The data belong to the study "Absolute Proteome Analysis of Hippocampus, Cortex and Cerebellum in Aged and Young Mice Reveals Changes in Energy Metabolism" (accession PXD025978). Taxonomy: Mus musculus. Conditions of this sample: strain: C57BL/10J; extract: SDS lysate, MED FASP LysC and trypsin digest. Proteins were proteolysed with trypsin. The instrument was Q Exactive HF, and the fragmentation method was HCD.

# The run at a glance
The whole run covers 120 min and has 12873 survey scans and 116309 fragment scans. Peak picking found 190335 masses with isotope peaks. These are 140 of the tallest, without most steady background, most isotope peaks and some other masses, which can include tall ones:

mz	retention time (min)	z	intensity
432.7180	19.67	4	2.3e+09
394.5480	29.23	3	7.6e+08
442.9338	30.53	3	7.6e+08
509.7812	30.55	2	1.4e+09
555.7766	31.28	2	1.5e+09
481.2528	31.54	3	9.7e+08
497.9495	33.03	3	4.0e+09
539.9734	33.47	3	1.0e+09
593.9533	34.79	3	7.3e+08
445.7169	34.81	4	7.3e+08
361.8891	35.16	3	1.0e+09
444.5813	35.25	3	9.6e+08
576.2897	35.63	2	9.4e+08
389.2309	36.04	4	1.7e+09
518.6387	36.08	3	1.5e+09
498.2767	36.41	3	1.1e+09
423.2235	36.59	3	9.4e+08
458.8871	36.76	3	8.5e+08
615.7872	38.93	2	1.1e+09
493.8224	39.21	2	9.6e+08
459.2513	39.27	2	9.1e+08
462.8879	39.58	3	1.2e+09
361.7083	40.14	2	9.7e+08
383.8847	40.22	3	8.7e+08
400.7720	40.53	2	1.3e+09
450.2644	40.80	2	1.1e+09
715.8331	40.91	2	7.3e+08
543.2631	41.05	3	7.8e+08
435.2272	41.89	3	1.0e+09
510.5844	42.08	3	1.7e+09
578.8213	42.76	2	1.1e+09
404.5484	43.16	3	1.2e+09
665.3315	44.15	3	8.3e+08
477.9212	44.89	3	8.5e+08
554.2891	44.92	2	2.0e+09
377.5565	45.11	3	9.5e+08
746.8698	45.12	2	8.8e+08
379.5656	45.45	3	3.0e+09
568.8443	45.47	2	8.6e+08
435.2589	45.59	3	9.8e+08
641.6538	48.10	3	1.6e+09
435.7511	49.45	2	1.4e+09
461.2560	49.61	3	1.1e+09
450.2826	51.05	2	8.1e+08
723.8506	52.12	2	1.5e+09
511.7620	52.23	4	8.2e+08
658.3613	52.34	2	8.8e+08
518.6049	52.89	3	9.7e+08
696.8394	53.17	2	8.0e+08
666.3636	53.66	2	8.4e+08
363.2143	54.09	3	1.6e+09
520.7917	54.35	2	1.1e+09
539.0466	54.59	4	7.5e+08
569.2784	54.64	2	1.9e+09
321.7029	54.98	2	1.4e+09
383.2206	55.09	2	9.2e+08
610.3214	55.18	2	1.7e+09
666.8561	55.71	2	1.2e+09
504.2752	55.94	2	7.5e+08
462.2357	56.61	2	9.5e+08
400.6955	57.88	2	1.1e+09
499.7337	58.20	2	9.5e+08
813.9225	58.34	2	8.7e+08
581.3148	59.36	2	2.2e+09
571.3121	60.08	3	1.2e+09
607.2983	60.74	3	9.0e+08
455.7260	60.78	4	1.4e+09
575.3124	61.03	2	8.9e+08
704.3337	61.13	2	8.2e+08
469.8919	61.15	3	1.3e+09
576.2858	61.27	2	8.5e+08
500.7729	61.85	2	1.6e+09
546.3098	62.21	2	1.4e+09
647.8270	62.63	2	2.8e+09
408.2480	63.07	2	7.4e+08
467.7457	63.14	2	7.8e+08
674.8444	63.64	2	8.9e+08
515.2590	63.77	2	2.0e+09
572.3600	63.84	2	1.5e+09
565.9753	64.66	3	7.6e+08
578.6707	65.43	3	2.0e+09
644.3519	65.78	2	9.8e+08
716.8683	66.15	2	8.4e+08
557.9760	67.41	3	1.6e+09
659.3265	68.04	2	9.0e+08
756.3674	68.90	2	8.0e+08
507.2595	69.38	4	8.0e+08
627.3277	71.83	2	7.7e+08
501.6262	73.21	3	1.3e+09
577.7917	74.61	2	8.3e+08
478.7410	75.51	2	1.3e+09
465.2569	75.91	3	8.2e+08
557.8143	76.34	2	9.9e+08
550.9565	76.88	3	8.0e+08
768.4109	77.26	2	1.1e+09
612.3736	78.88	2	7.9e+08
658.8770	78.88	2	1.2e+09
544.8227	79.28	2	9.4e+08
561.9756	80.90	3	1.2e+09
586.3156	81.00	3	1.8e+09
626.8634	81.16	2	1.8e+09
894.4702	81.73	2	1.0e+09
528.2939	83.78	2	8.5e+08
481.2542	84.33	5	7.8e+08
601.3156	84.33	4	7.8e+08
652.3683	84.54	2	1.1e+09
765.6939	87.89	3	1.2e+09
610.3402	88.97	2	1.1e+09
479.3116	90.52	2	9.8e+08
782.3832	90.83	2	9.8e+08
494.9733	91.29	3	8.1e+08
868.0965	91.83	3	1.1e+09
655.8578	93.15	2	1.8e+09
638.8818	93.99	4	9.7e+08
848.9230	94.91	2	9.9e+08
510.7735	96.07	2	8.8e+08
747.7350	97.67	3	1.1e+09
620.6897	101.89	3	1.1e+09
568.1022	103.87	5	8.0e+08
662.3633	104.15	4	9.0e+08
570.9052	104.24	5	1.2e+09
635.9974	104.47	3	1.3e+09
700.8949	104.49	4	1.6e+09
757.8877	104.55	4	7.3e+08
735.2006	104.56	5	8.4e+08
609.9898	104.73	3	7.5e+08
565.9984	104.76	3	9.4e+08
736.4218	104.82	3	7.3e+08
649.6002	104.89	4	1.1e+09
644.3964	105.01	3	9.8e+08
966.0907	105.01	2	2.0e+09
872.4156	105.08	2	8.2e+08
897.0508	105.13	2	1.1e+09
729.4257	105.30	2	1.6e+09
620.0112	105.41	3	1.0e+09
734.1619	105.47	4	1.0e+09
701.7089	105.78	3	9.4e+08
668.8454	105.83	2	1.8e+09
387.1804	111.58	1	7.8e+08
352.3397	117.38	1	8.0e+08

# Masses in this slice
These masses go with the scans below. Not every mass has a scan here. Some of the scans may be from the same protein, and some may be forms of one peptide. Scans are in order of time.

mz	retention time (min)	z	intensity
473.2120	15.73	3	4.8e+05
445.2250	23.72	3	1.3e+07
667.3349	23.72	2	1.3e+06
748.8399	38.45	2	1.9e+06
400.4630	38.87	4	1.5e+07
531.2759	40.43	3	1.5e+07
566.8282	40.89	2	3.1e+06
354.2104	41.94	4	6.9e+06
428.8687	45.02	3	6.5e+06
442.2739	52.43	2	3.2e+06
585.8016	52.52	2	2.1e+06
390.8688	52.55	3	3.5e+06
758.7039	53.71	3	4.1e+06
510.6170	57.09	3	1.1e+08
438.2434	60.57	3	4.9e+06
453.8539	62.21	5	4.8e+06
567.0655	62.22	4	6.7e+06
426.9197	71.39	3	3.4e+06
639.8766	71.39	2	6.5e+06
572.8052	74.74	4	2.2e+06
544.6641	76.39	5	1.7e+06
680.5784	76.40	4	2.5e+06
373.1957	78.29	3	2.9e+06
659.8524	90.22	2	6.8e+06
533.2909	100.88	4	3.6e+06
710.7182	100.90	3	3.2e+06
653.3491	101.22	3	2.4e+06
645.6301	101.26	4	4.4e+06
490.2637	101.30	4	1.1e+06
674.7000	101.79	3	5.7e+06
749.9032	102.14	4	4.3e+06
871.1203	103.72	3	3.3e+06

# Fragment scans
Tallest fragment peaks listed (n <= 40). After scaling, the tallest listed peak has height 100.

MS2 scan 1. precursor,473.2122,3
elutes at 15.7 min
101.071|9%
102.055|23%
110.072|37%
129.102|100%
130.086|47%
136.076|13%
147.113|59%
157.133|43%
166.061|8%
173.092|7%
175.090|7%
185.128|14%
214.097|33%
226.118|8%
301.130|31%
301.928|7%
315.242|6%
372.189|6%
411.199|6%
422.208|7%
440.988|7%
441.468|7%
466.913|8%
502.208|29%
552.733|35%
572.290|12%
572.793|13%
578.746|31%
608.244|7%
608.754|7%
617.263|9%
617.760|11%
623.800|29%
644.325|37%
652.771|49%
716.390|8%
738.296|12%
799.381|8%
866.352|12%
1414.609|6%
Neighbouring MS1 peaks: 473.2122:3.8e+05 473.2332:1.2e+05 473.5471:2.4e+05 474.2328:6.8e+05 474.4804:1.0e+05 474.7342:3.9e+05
Identified fragments:
  147.113 y1+
  738.296 y6+
  866.352 y7+
  502.208 y8++
  552.733 y9++
  652.771 y11++
  185.128 b2+
  129.102 y1-H2O+
  130.086 y1-NH3+
  608.244 y10-H2O++
  157.133 a2+
  101.071 immonium Q
  102.055 immonium E
  110.072 immonium H
Match: LAETHQQECCQK
Confidence in the match: 99%
Alternative assignments: n/a
Source protein: Sorting nexin-5 (Snx5, Q9D8U8)

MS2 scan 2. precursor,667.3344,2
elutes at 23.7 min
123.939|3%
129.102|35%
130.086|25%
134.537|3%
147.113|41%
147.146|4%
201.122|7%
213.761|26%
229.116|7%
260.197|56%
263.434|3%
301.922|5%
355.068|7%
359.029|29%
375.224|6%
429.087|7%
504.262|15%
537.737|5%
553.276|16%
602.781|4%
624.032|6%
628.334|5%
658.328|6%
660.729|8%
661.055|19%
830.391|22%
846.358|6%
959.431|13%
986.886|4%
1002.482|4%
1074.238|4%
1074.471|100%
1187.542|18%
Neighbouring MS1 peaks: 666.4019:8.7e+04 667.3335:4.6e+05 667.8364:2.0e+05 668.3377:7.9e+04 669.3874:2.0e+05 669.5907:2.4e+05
Identified fragments:
  147.113 y1+
  260.197 y2+
  375.224 y3+
  504.262 y4+
  553.276 y10++
  229.116 b2+
  628.334 b6+
  830.391 b8+
  959.431 b9+
  1074.471 b10+
  537.737 b10++
  1187.542 b11+
  129.102 y1-H2O+
  130.086 y1-NH3+
  201.122 a2+
  658.328 p-H2O++
Match: VEGRVSSDEDLK
Confidence in the match: 99%
Alternative assignments: n/a
Source protein: Sorting nexin-5 (Snx5, Q9D8U8)

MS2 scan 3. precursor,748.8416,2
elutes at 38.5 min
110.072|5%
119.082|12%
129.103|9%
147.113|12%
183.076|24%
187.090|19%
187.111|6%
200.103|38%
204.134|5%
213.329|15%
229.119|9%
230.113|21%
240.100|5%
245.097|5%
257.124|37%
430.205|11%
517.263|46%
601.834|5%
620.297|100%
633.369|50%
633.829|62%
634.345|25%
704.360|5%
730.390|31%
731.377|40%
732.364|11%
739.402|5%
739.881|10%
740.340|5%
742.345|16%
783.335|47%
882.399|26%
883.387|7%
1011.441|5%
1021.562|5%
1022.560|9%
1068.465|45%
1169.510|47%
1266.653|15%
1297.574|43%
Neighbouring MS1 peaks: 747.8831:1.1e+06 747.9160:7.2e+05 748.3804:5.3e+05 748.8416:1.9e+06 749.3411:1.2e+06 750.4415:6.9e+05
Identified fragments:
  147.113 y1+
  517.263 y5+
  783.335 y7+
  882.399 y8+
  1011.441 y9+
  1068.465 y10+
  1169.510 y11+
  1297.574 y13+
  200.103 b2+
  257.124 b3+
  129.103 y1-H2O+
  183.076 b2-NH3+
  240.100 b3-NH3+
  229.119 int. EV
  230.113 int. GAT
Match: AQGATGEVYCPSGEK
Confidence in the match: 99%
Alternative assignments: n/a
Source protein: Probable E3 ubiquitin-protein ligase IRF2BPL (Irf2bpl, Q8K3X4)

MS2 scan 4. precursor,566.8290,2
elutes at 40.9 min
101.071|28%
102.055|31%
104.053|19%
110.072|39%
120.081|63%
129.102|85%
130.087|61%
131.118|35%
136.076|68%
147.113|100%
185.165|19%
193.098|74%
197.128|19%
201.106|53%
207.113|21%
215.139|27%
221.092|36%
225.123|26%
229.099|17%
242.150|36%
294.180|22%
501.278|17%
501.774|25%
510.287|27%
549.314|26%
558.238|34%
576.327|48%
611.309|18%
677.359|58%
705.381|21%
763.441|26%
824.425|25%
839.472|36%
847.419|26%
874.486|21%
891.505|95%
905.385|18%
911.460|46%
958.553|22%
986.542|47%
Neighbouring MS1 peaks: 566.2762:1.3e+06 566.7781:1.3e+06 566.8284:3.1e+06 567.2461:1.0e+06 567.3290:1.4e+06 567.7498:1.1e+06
Identified fragments:
  147.113 y1+
  294.180 y2+
  763.441 y6+
  891.505 y7+
  510.287 y8++
  242.150 b2+
  839.472 b7+
  986.542 b8+
  129.102 y1-H2O+
  130.087 y1-NH3+
  874.486 y7-NH3+
  501.278 y8-H2O++
  501.774 y8-NH3++
  225.123 b2-NH3+
  958.553 a8+
  101.071 immonium Q
  102.055 immonium E
  120.081 immonium F
Match: LQQLREAFK
Confidence in the match: 99%
Alternative assignments: n/a
Source protein: Aldehyde dehydrogenase family 3 member B1 (Aldh3b1, Q80VQ0)

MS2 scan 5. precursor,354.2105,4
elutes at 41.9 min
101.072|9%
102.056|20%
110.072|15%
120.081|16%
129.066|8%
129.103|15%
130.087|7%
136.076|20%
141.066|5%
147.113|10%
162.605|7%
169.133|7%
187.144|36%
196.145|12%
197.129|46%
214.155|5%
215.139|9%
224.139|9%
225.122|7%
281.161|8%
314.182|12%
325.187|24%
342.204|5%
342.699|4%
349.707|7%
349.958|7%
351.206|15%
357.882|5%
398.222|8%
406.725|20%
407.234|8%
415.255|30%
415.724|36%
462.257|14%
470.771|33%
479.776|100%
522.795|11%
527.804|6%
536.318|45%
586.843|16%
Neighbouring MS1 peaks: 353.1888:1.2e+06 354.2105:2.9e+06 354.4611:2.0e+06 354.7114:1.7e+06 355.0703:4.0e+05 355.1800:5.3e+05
Identified fragments: no assignments
Match: unidentified

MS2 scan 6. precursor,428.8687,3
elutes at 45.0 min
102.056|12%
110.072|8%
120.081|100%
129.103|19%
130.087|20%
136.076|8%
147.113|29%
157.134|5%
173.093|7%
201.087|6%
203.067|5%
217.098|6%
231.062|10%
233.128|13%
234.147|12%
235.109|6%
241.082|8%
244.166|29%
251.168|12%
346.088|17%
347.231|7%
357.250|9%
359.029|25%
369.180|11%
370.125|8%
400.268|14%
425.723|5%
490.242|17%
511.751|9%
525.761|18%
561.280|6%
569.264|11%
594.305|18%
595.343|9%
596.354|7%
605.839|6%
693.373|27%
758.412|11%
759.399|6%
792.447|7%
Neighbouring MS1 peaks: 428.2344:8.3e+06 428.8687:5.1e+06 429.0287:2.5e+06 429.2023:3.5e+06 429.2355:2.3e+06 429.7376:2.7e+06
Identified fragments:
  147.113 y1+
  594.305 y5+
  693.373 y6+
  792.447 y7+
  511.751 y9++
  569.264 y10++
  129.103 y1-H2O+
  130.087 y1-NH3+
  490.242 y4-NH3+
  235.109 a2+
  203.067 int. DD-CO
  231.062 int. DD
  346.088 int. DDD
  120.081 immonium F
Match: FDDDVVSRCTK
Confidence in the match: 99%
Alternative assignments: n/a
Source protein: Ubiquitin carboxyl-terminal hydrolase 7 (Usp7, Q6A4J8)

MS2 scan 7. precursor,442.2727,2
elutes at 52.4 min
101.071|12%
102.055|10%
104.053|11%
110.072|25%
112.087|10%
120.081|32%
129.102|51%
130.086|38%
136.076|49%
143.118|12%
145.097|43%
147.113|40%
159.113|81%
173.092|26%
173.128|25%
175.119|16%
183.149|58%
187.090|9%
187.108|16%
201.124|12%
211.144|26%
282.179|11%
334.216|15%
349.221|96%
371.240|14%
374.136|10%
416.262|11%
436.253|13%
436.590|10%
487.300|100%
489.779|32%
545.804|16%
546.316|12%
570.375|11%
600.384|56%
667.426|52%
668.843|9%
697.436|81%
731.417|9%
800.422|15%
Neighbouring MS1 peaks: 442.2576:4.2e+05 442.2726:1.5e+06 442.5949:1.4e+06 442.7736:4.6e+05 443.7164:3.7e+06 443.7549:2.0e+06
Identified fragments:
  175.119 y1+
  416.262 y3+
  487.300 y4+
  600.384 y5+
  697.436 y6+
  349.221 y6++
  187.108 b2+
  159.113 a2+
  282.179 int. PLA
  101.071 immonium Q
  112.087 immonium R-NH3
Match: SVPLALQR
Confidence in the match: 99%
Alternative assignments: n/a
Source protein: Ubiquitin carboxyl-terminal hydrolase 7 (Usp7, Q6A4J8)

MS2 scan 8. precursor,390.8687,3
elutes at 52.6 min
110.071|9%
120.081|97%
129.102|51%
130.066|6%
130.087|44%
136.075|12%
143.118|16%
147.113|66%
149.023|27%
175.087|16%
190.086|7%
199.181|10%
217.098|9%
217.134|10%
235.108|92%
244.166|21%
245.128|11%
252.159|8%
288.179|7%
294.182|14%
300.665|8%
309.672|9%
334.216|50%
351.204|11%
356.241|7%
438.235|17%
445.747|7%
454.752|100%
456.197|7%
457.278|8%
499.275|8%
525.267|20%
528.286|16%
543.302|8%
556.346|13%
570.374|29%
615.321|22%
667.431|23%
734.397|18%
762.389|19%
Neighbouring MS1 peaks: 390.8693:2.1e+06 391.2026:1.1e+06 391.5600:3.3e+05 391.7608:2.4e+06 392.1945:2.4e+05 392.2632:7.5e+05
Identified fragments:
  147.113 y1+
  294.182 y2+
  351.204 y3+
  438.235 y4+
  525.267 y5+
  454.752 y9++
  528.286 y10++
  129.102 y1-H2O+
  130.087 y1-NH3+
  445.747 y9-H2O++
  235.108 a2+
  120.081 immonium F
Match: DFGRGLSSGFK
Confidence in the match: 99%
Alternative assignments: n/a
Source protein: Probable E3 ubiquitin-protein ligase IRF2BPL (Irf2bpl, Q8K3X4)

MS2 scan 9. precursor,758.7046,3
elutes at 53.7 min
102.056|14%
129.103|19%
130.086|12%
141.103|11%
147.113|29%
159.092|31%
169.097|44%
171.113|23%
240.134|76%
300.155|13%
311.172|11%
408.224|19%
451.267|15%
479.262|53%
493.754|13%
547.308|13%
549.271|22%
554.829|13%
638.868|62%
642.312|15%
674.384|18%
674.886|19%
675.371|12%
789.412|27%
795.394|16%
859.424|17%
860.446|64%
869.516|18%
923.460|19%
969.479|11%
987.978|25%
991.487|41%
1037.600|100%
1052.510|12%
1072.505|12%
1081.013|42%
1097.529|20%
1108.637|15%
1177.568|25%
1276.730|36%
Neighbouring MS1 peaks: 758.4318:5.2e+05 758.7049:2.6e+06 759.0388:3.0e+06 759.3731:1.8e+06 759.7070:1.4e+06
Identified fragments:
  147.113 y1+
  547.308 y5+
  675.371 y6+
  789.412 y7+
  860.446 y8+
  991.487 y9+
  1177.568 y10+
  795.394 y13++
  859.424 y14++
  923.460 y15++
  987.978 y16++
  1052.510 y17++
  1081.013 y18++
  171.113 b2+
  300.155 b3+
  969.479 b8+
  1097.529 b9+
  549.271 b9++
  642.312 b10++
  129.103 y1-H2O+
  130.086 y1-NH3+
  1072.505 y18-NH3++
  102.056 immonium E
  159.092 immonium W
Match: LGEEQQRQQWMANQSEALK
Confidence in the match: 99%
Alternative assignments: n/a
Source protein: Probable E3 ubiquitin-protein ligase IRF2BPL (Irf2bpl, Q8K3X4)

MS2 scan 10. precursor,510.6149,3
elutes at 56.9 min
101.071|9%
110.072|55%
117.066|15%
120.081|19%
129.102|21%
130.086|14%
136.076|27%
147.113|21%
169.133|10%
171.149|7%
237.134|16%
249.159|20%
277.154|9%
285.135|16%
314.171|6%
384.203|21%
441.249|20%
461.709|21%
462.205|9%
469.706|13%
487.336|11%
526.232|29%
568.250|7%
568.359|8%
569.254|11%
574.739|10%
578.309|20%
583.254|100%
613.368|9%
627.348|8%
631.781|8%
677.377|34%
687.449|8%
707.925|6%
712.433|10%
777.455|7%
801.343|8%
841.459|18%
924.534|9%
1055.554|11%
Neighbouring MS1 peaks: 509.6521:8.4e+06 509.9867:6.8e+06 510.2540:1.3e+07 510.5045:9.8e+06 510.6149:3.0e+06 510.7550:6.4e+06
Identified fragments:
  147.113 y1+
  568.359 y5+
  841.459 y8+
  1055.554 y10+
  627.348 y12++
  277.154 b2+
  129.102 y1-H2O+
  130.086 y1-NH3+
  384.203 y7-NH3++
  249.159 a2+
  314.171 int. VVD
  136.076 immonium Y
Match: IYVVDVGSEPRAPK
Confidence in the match: 90%
Alternative assignments: n/a
Source protein: Methanethiol oxidase (Selenbp1, P17563) (or a close relative)

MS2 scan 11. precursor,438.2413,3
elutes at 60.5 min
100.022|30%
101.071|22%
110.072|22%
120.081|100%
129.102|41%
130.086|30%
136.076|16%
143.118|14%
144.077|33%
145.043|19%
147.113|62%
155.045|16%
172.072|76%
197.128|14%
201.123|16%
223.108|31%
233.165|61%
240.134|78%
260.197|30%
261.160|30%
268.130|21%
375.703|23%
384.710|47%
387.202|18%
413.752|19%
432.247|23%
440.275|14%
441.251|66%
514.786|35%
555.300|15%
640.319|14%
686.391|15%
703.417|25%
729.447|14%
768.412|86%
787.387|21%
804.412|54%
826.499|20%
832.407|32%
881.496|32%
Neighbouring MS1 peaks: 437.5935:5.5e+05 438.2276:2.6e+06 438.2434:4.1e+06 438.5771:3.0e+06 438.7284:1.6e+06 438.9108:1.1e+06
Identified fragments:
  514.786 y11++
  881.496 b12+
  101.071 immonium Q
Match: AAAAAAAAAAAVEQR
Confidence in the match: 30%
Alternative assignments: AGKLIENVDPEK (confidence 15%)
Source protein: Probable E3 ubiquitin-protein ligase IRF2BPL (Irf2bpl, Q8K3X4), if the peptide is right

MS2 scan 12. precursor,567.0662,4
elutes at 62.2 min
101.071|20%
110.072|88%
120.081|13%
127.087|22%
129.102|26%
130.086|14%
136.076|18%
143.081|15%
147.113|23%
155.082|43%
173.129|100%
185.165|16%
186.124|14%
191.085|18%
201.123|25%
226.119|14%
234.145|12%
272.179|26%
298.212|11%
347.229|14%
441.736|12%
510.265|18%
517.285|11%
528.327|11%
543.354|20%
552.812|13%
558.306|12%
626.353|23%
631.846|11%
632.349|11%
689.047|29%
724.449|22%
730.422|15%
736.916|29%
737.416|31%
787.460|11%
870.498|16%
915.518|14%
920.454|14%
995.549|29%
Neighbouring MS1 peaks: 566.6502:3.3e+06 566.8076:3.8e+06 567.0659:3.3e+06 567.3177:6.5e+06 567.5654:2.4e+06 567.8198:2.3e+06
Identified fragments:
  147.113 y1+
  234.145 y2+
  347.229 y3+
  543.354 y5+
  272.179 y5++
  870.498 y15++
  689.047 y18+++
  201.123 b2+
  129.102 y1-H2O+
  130.086 y1-NH3+
  173.129 a2+
  101.071 immonium Q
  110.072 immonium H
  120.081 immonium F
Match: TVSTHEVFLQRLSSHPVLSK
Confidence in the match: 90%
Alternative assignments: n/a
Source protein: Sorting nexin-5 (Snx5, Q9D8U8)

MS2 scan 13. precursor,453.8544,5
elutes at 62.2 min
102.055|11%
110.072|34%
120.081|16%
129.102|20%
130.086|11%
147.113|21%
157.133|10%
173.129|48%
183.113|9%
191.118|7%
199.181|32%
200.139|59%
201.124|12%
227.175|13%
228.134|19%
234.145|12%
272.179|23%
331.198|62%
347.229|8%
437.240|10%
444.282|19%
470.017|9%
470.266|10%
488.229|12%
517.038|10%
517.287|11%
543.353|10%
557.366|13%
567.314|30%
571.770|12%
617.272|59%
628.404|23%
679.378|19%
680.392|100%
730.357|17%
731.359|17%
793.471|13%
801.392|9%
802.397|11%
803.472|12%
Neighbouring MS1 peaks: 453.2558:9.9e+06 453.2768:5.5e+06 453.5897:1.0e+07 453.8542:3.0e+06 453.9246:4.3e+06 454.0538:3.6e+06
Same neutral mass as scan 12, at another charge and at about the same time. Recurring here: scan 12's b2+, y1+, y2+, y3+, y5+ and y5++.
Identified fragments:
  147.113 y1+
  234.145 y2+
  347.229 y3+
  543.353 y5+
  272.179 y5++
  201.124 b2+
  129.102 y1-H2O+
  130.086 y1-NH3+
  183.113 b2-H2O+
  173.129 a2+
  102.055 immonium E
  110.072 immonium H
  120.081 immonium F
Match: TVSTHEVFLQRLSSHPVLSK
Confidence in the match: 90%
Alternative assignments: n/a
Source protein: Sorting nexin-5 (Snx5, Q9D8U8)

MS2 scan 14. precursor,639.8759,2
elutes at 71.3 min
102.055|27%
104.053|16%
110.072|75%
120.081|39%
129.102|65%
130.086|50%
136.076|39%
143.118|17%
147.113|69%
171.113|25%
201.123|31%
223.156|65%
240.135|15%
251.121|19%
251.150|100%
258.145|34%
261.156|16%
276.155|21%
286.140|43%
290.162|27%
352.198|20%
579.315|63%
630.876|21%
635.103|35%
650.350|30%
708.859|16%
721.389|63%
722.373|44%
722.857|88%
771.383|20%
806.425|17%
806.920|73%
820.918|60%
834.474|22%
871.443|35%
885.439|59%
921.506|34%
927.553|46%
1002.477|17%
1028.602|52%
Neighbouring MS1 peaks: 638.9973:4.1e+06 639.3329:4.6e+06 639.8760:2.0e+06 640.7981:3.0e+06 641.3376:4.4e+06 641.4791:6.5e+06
Identified fragments:
  147.113 y1+
  261.156 y3+
  927.553 y9+
  1028.602 y10+
  251.150 b2+
  352.198 b3+
  129.102 y1-H2O+
  130.086 y1-NH3+
  223.156 a2+
  630.876 p-H2O++
  102.055 immonium E
  110.072 immonium H
Match: HLTPITLELGGK
Confidence in the match: 90%
Alternative assignments: n/a
Source protein: Aldehyde dehydrogenase family 3 member B1 (Aldh3b1, Q80VQ0) (or a close relative)

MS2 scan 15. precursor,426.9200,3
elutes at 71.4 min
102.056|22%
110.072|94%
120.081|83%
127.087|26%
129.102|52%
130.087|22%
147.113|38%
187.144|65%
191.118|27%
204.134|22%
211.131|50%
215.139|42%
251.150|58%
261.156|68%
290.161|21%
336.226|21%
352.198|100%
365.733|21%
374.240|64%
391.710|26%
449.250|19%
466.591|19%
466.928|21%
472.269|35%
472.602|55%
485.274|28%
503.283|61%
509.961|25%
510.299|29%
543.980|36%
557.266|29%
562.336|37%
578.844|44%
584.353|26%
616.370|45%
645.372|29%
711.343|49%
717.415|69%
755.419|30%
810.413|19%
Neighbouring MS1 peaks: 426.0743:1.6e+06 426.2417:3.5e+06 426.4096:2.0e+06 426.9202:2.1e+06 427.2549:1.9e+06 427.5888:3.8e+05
Same neutral mass as scan 14, in a different charge state and at about the same time. The peaks in common include scan 14's b2+, b3+, y1+ and y3+.
Identified fragments:
  147.113 y1+
  204.134 y2+
  261.156 y3+
  374.240 y4+
  503.283 y5+
  616.370 y6+
  717.415 y7+
  251.150 b2+
  352.198 b3+
  449.250 b4+
  562.336 b5+
  129.102 y1-H2O+
  130.087 y1-NH3+
  485.274 y5-H2O+
  645.372 b6-H2O+
  187.144 int. LT-CO
  215.139 int. LT
  102.056 immonium E
  110.072 immonium H
Match: HLTPITLELGGK
Confidence in the match: 99%
Alternative assignments: n/a
Source protein: Aldehyde dehydrogenase family 3 member B1 (Aldh3b1, Q80VQ0) (or a close relative)

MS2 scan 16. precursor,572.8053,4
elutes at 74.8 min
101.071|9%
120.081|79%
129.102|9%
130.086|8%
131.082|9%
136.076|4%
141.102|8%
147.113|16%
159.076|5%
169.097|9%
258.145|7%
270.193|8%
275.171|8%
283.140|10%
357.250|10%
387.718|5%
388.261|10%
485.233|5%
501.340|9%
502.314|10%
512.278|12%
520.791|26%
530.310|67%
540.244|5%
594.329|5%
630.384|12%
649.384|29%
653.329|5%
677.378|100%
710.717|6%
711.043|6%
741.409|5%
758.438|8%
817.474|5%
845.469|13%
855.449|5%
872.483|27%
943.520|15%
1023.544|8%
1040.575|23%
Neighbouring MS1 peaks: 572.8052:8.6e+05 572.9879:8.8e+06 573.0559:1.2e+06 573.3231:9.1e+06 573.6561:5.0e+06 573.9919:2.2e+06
Identified fragments:
  147.113 y1+
  131.082 y2++
  710.717 y18+++
  159.076 b2+
  129.102 y1-H2O+
  130.086 y1-NH3+
  387.718 y6-H2O++
  258.145 int. GLS
  101.071 immonium Q
  120.081 immonium F
Match: SAEFRAAQLQGLSHFLRDNK
Confidence in the match: 60%
Alternative assignments: n/a
Source protein: Aldehyde dehydrogenase family 3 member B1 (Aldh3b1, Q80VQ0), if the peptide is right
Apparently also in the isolation window: RIPYFPANQEILQK, charge 3, m/z 572.99; its peaks: b2+ 270.193, y2+ 275.171, y4+ 501.340, b4+ 530.310, y5+ 630.384, b5+ 677.378, y6+ 758.438, b7+ 845.469, y7+ 872.483, y8+ 943.520, y9+ 1040.575

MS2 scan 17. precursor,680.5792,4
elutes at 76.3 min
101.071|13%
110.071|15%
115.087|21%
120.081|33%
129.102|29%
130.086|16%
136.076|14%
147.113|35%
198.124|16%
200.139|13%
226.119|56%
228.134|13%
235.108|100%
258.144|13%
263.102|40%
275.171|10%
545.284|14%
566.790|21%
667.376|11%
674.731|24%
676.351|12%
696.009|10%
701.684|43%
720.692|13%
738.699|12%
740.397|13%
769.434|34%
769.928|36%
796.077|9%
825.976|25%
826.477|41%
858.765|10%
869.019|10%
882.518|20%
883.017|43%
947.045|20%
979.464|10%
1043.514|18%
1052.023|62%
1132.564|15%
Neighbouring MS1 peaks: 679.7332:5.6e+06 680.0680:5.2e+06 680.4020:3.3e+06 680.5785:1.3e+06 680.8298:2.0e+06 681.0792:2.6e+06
Identified fragments:
  147.113 y1+
  545.284 y4+
  740.397 y12++
  1052.023 y18++
  701.684 y18+++
  263.102 b2+
  129.102 y1-H2O+
  130.086 y1-NH3+
  1043.514 y18-NH3++
  235.108 a2+
  198.124 int. PQ-CO
  226.119 int. PQ
  101.071 immonium Q
  110.071 immonium H
  120.081 immonium F
Match: DFEPQPGNMSHPRPWLGLDHFNK
Confidence in the match: 60%
Alternative assignments: n/a
Source protein: Ubiquitin carboxyl-terminal hydrolase 7 (Usp7, Q6A4J8), if the peptide is right

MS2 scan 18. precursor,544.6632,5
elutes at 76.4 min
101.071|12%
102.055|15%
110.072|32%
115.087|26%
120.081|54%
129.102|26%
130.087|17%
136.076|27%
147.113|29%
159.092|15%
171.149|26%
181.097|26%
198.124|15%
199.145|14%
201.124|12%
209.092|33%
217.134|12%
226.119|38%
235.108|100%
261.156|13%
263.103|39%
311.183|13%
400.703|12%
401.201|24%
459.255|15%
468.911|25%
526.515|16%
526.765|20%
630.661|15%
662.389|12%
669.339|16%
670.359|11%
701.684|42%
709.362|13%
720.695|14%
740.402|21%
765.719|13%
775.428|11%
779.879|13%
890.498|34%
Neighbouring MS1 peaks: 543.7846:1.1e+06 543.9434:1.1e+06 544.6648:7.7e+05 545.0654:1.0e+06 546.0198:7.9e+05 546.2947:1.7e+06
Identified fragments:
  147.113 y1+
  261.156 y2+
  740.402 y12++
  669.339 y17+++
  701.684 y18+++
  263.103 b2+
  129.102 y1-H2O+
  130.087 y1-NH3+
  235.108 a2+
  198.124 int. PQ-CO
  226.119 int. PQ
  101.071 immonium Q
  102.055 immonium E
  110.072 immonium H
  120.081 immonium F
  159.092 immonium W
Match: DFEPQPGNMSHPRPWLGLDHFNK
Confidence in the match: 90%
Alternative assignments: n/a
Source protein: Ubiquitin carboxyl-terminal hydrolase 7 (Usp7, Q6A4J8)

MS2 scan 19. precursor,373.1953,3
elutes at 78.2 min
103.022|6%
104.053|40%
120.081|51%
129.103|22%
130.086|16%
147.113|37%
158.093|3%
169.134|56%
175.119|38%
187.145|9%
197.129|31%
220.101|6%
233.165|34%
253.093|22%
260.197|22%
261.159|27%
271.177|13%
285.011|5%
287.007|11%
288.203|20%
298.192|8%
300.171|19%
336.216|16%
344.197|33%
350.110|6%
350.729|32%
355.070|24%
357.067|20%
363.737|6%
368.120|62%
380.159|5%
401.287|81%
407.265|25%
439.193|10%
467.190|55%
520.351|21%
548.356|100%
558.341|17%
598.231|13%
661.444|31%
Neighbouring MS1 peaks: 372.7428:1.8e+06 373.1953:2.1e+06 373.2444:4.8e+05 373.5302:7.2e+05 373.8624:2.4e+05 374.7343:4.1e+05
Identified fragments:
  147.113 y1+
  260.197 y2+
  407.265 y3+
  520.351 y4+
  253.093 b2+
  368.120 b3+
  467.190 b4+
  598.231 b5+
  129.103 y1-H2O+
  130.086 y1-NH3+
  350.110 b3-H2O+
  439.193 a4+
  104.053 immonium M
  120.081 immonium F
Match: DHDVMLFLK
Confidence in the match: 99%
Alternative assignments: n/a
Source protein: Ubiquitin carboxyl-terminal hydrolase 7 (Usp7, Q6A4J8)

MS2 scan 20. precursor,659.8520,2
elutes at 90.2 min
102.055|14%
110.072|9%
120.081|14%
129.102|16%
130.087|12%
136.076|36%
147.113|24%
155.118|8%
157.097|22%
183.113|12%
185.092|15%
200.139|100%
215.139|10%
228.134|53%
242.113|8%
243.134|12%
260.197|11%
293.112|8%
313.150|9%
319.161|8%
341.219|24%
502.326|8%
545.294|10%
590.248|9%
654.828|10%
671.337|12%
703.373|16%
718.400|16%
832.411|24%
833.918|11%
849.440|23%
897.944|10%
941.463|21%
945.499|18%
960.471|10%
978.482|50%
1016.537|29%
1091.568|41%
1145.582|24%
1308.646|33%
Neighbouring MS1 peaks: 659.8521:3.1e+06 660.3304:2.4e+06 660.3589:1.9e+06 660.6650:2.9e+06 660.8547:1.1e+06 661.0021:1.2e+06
Identified fragments:
  147.113 y1+
  260.197 y2+
  502.326 y4+
  718.400 y6+
  849.440 y7+
  978.482 y8+
  1091.568 y9+
  228.134 b2+
  341.219 b3+
  129.102 y1-H2O+
  130.087 y1-NH3+
  832.411 y7-NH3+
  960.471 y8-H2O+
  200.139 a2+
  215.139 int. IE-CO
  243.134 int. IE
  102.055 immonium E
Match: NLIEMSELEIK
Confidence in the match: 99%
Alternative assignments: n/a
Source protein: Sorting nexin-5 (Snx5, Q9D8U8)

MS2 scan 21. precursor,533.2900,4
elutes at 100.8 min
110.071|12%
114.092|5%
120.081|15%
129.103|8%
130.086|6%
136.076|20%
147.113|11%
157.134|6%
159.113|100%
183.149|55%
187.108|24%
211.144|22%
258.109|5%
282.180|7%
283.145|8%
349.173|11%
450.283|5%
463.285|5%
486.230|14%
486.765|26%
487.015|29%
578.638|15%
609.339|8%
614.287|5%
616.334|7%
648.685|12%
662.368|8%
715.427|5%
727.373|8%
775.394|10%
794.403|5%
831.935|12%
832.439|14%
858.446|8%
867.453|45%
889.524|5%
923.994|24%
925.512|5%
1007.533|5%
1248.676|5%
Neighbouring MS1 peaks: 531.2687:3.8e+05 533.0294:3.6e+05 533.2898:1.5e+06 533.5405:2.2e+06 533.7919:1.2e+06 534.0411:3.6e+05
Identified fragments:
  147.113 y1+
  349.173 y3+
  486.230 y4+
  614.287 y5+
  727.373 y6+
  775.394 y12++
  831.935 y13++
  867.453 y14++
  578.638 y14+++
  923.994 y15++
  616.334 y15+++
  648.685 y16+++
  486.765 y16++++
  187.108 b2+
  129.103 y1-H2O+
  130.086 y1-NH3+
  858.446 y14-H2O++
  159.113 a2+
  183.149 int. PL-CO
  211.144 int. PL
  282.180 int. PLA
  110.071 immonium H
  120.081 immonium F
  136.076 immonium Y
  487.015 y16++++ iso1
  832.439 y13++ iso1
Match: SVPLALQRVFYELQHSDK
Confidence in the match: 99%
Alternative assignments: n/a
Source protein: Ubiquitin carboxyl-terminal hydrolase 7 (Usp7, Q6A4J8)

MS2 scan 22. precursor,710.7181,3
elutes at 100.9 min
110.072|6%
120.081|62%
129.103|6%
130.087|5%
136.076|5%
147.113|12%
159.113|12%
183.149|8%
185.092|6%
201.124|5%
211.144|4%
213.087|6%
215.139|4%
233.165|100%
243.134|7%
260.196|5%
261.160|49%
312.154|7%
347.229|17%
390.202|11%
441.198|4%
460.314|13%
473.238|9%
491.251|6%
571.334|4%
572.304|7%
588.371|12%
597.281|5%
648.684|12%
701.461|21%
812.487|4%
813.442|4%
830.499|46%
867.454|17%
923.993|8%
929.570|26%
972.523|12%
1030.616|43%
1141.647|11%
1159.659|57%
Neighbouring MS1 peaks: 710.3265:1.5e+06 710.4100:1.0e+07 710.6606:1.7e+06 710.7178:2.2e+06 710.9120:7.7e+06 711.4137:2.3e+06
Same neutral mass as scan 21, in a different charge state and at about the same time. Recurring here: that scan's y1+, y14++, y15++ and y16+++.
Identified fragments:
  147.113 y1+
  867.454 y14++
  923.993 y15++
  972.523 y16++
  648.684 y16+++
  129.103 y1-H2O+
  130.087 y1-NH3+
  159.113 a2+
  110.072 immonium H
  120.081 immonium F
  136.076 immonium Y
Match: SVPLALQRVFYELQHSDK
Confidence in the match: 60%
Alternative assignments: n/a
Source protein: Ubiquitin carboxyl-terminal hydrolase 7 (Usp7, Q6A4J8), if the peptide is right

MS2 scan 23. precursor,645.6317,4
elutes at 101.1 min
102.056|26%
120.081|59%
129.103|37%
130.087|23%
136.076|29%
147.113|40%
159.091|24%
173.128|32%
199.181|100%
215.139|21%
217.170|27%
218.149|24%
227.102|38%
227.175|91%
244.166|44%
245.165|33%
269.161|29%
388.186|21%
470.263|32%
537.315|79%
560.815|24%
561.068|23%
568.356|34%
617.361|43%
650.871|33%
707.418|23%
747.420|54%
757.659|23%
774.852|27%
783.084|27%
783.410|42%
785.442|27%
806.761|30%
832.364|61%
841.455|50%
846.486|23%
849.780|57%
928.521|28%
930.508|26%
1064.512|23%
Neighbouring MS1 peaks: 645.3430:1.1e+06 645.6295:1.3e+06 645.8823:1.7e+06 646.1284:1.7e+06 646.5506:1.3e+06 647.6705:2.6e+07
Compared with scan 10, the neutral mass is about 1049.67 Da heavier. Recurring here: scan 10's y1+, y5+ and y8+.
Identified fragments:
  147.113 y1+
  244.166 y2+
  568.356 y5+
  841.455 y8+
  930.508 y17++
  747.420 y21+++
  560.815 y21++++
  617.361 y23++++
  227.175 b2+
  129.103 y1-H2O+
  130.087 y1-NH3+
  199.181 a2+
  102.056 immonium E
  136.076 immonium Y
  561.068 y21++++ iso1
Match: LILPGLISSRIYVVDVGSEPRAPK
Confidence in the match: 90%
Alternative assignments: n/a
Source protein: Methanethiol oxidase (Selenbp1, P17563) (or a close relative)

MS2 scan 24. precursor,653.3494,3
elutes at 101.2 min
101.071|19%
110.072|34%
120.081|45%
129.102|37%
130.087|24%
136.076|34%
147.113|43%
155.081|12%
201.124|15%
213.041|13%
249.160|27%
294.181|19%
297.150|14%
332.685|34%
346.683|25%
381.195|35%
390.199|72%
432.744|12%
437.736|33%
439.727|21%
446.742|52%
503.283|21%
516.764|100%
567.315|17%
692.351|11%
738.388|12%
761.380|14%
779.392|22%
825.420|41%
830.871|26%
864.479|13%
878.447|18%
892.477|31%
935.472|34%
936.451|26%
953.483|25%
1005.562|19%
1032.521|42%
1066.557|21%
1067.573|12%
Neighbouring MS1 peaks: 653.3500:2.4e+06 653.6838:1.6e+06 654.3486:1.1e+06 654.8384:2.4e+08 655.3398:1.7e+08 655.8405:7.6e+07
Identified fragments:
  147.113 y1+
  294.181 y2+
  738.388 y6+
  825.420 y7+
  953.483 y8+
  1066.557 y9+
  297.150 b5++
  346.683 b6++
  779.392 b7+
  390.199 b7++
  892.477 b8+
  446.742 b8++
  1005.562 b9+
  503.283 b9++
  567.315 b10++
  129.102 y1-H2O+
  130.087 y1-NH3+
  935.472 y8-H2O+
  936.451 y8-NH3+
  761.380 b7-H2O+
  381.195 b7-H2O++
  437.736 b8-H2O++
  864.479 a8+
  201.124 int. SL
  101.071 immonium Q
  110.072 immonium H
  120.081 immonium F
Match: HARNNVSLLQSCIDLFK
Confidence in the match: 99%
Alternative assignments: n/a
Source protein: Sorting nexin-5 (Snx5, Q9D8U8)

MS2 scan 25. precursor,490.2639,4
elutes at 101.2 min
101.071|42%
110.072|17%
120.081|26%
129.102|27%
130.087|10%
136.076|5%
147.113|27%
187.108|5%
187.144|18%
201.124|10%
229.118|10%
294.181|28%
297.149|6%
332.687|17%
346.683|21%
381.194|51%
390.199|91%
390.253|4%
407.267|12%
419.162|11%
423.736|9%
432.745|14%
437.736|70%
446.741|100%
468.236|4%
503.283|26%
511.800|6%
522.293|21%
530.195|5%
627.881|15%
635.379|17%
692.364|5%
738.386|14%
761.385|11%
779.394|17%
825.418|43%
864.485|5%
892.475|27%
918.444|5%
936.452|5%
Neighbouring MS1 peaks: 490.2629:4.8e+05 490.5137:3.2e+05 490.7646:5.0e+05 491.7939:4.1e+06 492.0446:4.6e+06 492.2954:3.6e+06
Same neutral mass as scan 24, at another charge and at about the same time. Shared peaks include that scan's b7++, b8+, b8++, b9++, y1+, y2+, y6+ and y7+.
Identified fragments:
  147.113 y1+
  294.181 y2+
  407.267 y3+
  522.293 y4+
  635.379 y5+
  738.386 y6+
  825.418 y7+
  297.149 b5++
  692.364 b6+
  346.683 b6++
  779.394 b7+
  390.199 b7++
  892.475 b8+
  446.741 b8++
  503.283 b9++
  129.102 y1-H2O+
  130.087 y1-NH3+
  936.452 y8-NH3+
  468.236 y8-H2O++
  761.385 b7-H2O+
  381.194 b7-H2O++
  437.736 b8-H2O++
  864.485 a8+
  187.108 int. VS
  201.124 int. SL
  229.118 int. ID
  419.162 int. SCID
  101.071 immonium Q
  110.072 immonium H
  120.081 immonium F
Match: HARNNVSLLQSCIDLFK
Confidence in the match: 99%
Alternative assignments: n/a
Source protein: Sorting nexin-5 (Snx5, Q9D8U8)

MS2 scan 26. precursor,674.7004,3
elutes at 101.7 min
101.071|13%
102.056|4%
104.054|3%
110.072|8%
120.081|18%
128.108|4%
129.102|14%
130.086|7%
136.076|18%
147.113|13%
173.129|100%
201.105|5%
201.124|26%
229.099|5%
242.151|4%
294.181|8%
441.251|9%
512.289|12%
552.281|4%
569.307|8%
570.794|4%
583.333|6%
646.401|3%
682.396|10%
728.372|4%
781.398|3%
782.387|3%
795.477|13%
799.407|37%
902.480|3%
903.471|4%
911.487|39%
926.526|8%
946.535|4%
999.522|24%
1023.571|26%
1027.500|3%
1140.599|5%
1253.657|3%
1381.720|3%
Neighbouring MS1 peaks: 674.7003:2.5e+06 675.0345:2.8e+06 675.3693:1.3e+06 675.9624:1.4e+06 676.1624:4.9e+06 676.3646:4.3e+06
Identified fragments:
  147.113 y1+
  294.181 y2+
  441.251 y3+
  569.307 y4+
  682.396 y5+
  795.477 y6+
  926.526 y7+
  1023.571 y8+
  512.289 y8++
  911.487 y15++
  201.124 b2+
  999.522 b9+
  129.102 y1-H2O+
  130.086 y1-NH3+
  552.281 y4-NH3+
  902.480 y15-H2O++
  173.129 a2+
  201.105 int. PM-CO
  229.099 int. PM
  242.151 int. LQ
  101.071 immonium Q
  104.054 immonium M
  120.081 immonium F
Match: TVAQRLNTDPMLLQFFK
Confidence in the match: 99%
Alternative assignments: n/a
Source protein: Ubiquitin carboxyl-terminal hydrolase 7 (Usp7, Q6A4J8)

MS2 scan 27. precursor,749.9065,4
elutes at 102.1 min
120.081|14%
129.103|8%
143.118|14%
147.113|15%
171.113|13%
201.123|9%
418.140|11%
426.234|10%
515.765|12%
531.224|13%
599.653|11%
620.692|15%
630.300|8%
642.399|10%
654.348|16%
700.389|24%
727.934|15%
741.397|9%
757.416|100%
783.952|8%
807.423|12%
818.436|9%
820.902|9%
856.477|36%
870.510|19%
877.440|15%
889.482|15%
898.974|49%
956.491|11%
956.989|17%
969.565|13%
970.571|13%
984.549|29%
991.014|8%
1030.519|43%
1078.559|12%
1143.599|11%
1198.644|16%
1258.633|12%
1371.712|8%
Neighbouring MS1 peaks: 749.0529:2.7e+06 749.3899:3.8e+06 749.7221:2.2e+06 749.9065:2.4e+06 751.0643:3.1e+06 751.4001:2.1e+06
Identified fragments:
  147.113 y1+
  818.436 y7+
  1030.519 y9+
  515.765 y9++
  1143.599 y10+
  1258.633 y11+
  1371.712 y12+
  898.974 y16++
  599.653 y16+++
  956.491 y17++
  642.399 b6+
  757.416 b7+
  870.510 b8+
  984.549 b9+
  1198.644 b11+
  129.103 y1-H2O+
  741.397 y13-H2O++
  201.123 int. SL
  426.234 int. PSLQ
  654.348 int. PSLQID
  956.989 y17++ iso1
Match: LRSVSVDLNVDPSLQIDIPDALSERDK at M+2
Confidence in the match: 90%
Alternative assignments: n/a
Source protein: Sorting nexin-5 (Snx5, Q9D8U8)

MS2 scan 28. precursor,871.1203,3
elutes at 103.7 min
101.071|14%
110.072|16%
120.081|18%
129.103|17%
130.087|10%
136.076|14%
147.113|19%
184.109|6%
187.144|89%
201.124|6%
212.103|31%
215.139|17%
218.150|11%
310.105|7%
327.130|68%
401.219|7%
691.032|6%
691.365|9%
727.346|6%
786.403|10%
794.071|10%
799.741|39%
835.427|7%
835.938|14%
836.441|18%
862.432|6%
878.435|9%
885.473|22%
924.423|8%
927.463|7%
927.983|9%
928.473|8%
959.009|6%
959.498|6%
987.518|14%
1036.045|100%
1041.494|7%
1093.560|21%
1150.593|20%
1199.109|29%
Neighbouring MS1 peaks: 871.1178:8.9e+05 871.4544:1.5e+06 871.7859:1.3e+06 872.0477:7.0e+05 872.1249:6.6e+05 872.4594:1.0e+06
Identified fragments:
  147.113 y1+
  218.150 y2+
  786.403 y13++
  835.938 y14++
  885.473 y15++
  959.009 y16++
  987.518 y17++
  1036.045 y18++
  1093.560 y19++
  1199.109 y21++
  799.741 y21+++
  215.139 b2+
  129.103 y1-H2O+
  130.087 y1-NH3+
  201.124 y2-NH3+
  187.144 a2+
  184.109 int. PN-CO
  212.103 int. PN
  327.130 int. PND
  401.219 int. PGFV
  101.071 immonium Q
  120.081 immonium F
  136.076 immonium Y
  836.441 y14++ iso1
Match: TIPNDPGFVVTLSNRMNYFQVAK
Confidence in the match: 99%
Alternative assignments: n/a
Source protein: Ubiquitin carboxyl-terminal hydrolase 7 (Usp7, Q6A4J8)

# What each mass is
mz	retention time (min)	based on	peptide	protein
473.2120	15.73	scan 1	LAETHQQECCQK	Snx5
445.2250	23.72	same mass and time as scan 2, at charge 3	VEGRVSSDEDLK	Snx5
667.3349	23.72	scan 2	VEGRVSSDEDLK	Snx5
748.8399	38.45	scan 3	AQGATGEVYCPSGEK	Irf2bpl
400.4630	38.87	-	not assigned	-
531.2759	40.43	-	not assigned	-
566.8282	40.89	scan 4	LQQLREAFK	Aldh3b1
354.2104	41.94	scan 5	not assigned	-
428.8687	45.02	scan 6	FDDDVVSRCTK	Usp7
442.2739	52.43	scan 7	SVPLALQR	Usp7
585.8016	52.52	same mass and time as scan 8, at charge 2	DFGRGLSSGFK	Irf2bpl
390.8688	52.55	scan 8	DFGRGLSSGFK	Irf2bpl
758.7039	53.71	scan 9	LGEEQQRQQWMANQSEALK	Irf2bpl
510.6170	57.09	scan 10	IYVVDVGSEPRAPK	Selenbp1 (or a close relative)
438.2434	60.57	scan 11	AAAAAAAAAAAVEQR (only a guess)	Irf2bpl, if the peptide is right
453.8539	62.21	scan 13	TVSTHEVFLQRLSSHPVLSK	Snx5
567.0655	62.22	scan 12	TVSTHEVFLQRLSSHPVLSK	Snx5
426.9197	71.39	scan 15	HLTPITLELGGK	Aldh3b1 (or a close relative)
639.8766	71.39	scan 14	HLTPITLELGGK	Aldh3b1 (or a close relative)
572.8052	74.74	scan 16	SAEFRAAQLQGLSHFLRDNK (uncertain)	Aldh3b1, if the peptide is right
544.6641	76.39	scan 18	DFEPQPGNMSHPRPWLGLDHFNK	Usp7
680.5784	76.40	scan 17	DFEPQPGNMSHPRPWLGLDHFNK (uncertain)	Usp7, if the peptide is right
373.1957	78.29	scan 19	DHDVMLFLK	Usp7
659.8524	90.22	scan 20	NLIEMSELEIK	Snx5
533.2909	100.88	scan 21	SVPLALQRVFYELQHSDK	Usp7
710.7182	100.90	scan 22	SVPLALQRVFYELQHSDK (uncertain)	Usp7, if the peptide is right
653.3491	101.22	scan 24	HARNNVSLLQSCIDLFK	Snx5
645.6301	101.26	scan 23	LILPGLISSRIYVVDVGSEPRAPK	Selenbp1 (or a close relative)
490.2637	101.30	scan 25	HARNNVSLLQSCIDLFK	Snx5
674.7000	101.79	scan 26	TVAQRLNTDPMLLQFFK	Usp7
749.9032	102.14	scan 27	LRSVSVDLNVDPSLQIDIPDALSERDK at M+2	Snx5
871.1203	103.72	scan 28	TIPNDPGFVVTLSNRMNYFQVAK	Usp7

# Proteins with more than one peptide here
- Scans 1, 2, 12, 13, 20, 24, 25 and 27: 6 peptides of Sorting nexin-5 (Snx5, Q9D8U8). These scans cover residues 18-44, 139-158, 279-290, 338-349 and 375-402 of its 404 residues.
- Scans 3, 8 and 9: 3 peptides of Probable E3 ubiquitin-protein ligase IRF2BPL (Irf2bpl, Q8K3X4). These scans cover residues 427-437, 539-557 and 728-742 of its 775 residues. Scan 11 may belong here too.
- Scans 4, 14 and 15: 2 peptides of Aldehyde dehydrogenase family 3 member B1 (Aldh3b1, Q80VQ0). These scans cover residues 8-16 and 203-214 of its 468 residues. 1 of the peptides could also come from a close relative. Scan 16 may belong here too.
- Scans 6, 7, 18, 19, 21, 26 and 28: 7 peptides of Ubiquitin carboxyl-terminal hydrolase 7 (Usp7, Q6A4J8). These scans cover residues 256-273, 481-491, 683-691, 803-842 and 1063-1085 of its 1103 residues. Scans 17 and 22 may belong here too.
- Scans 10 and 23: 2 peptides of Methanethiol oxidase (Selenbp1, P17563). These scans cover residues 94-117 of its 472 residues. Each could also come from a close relative.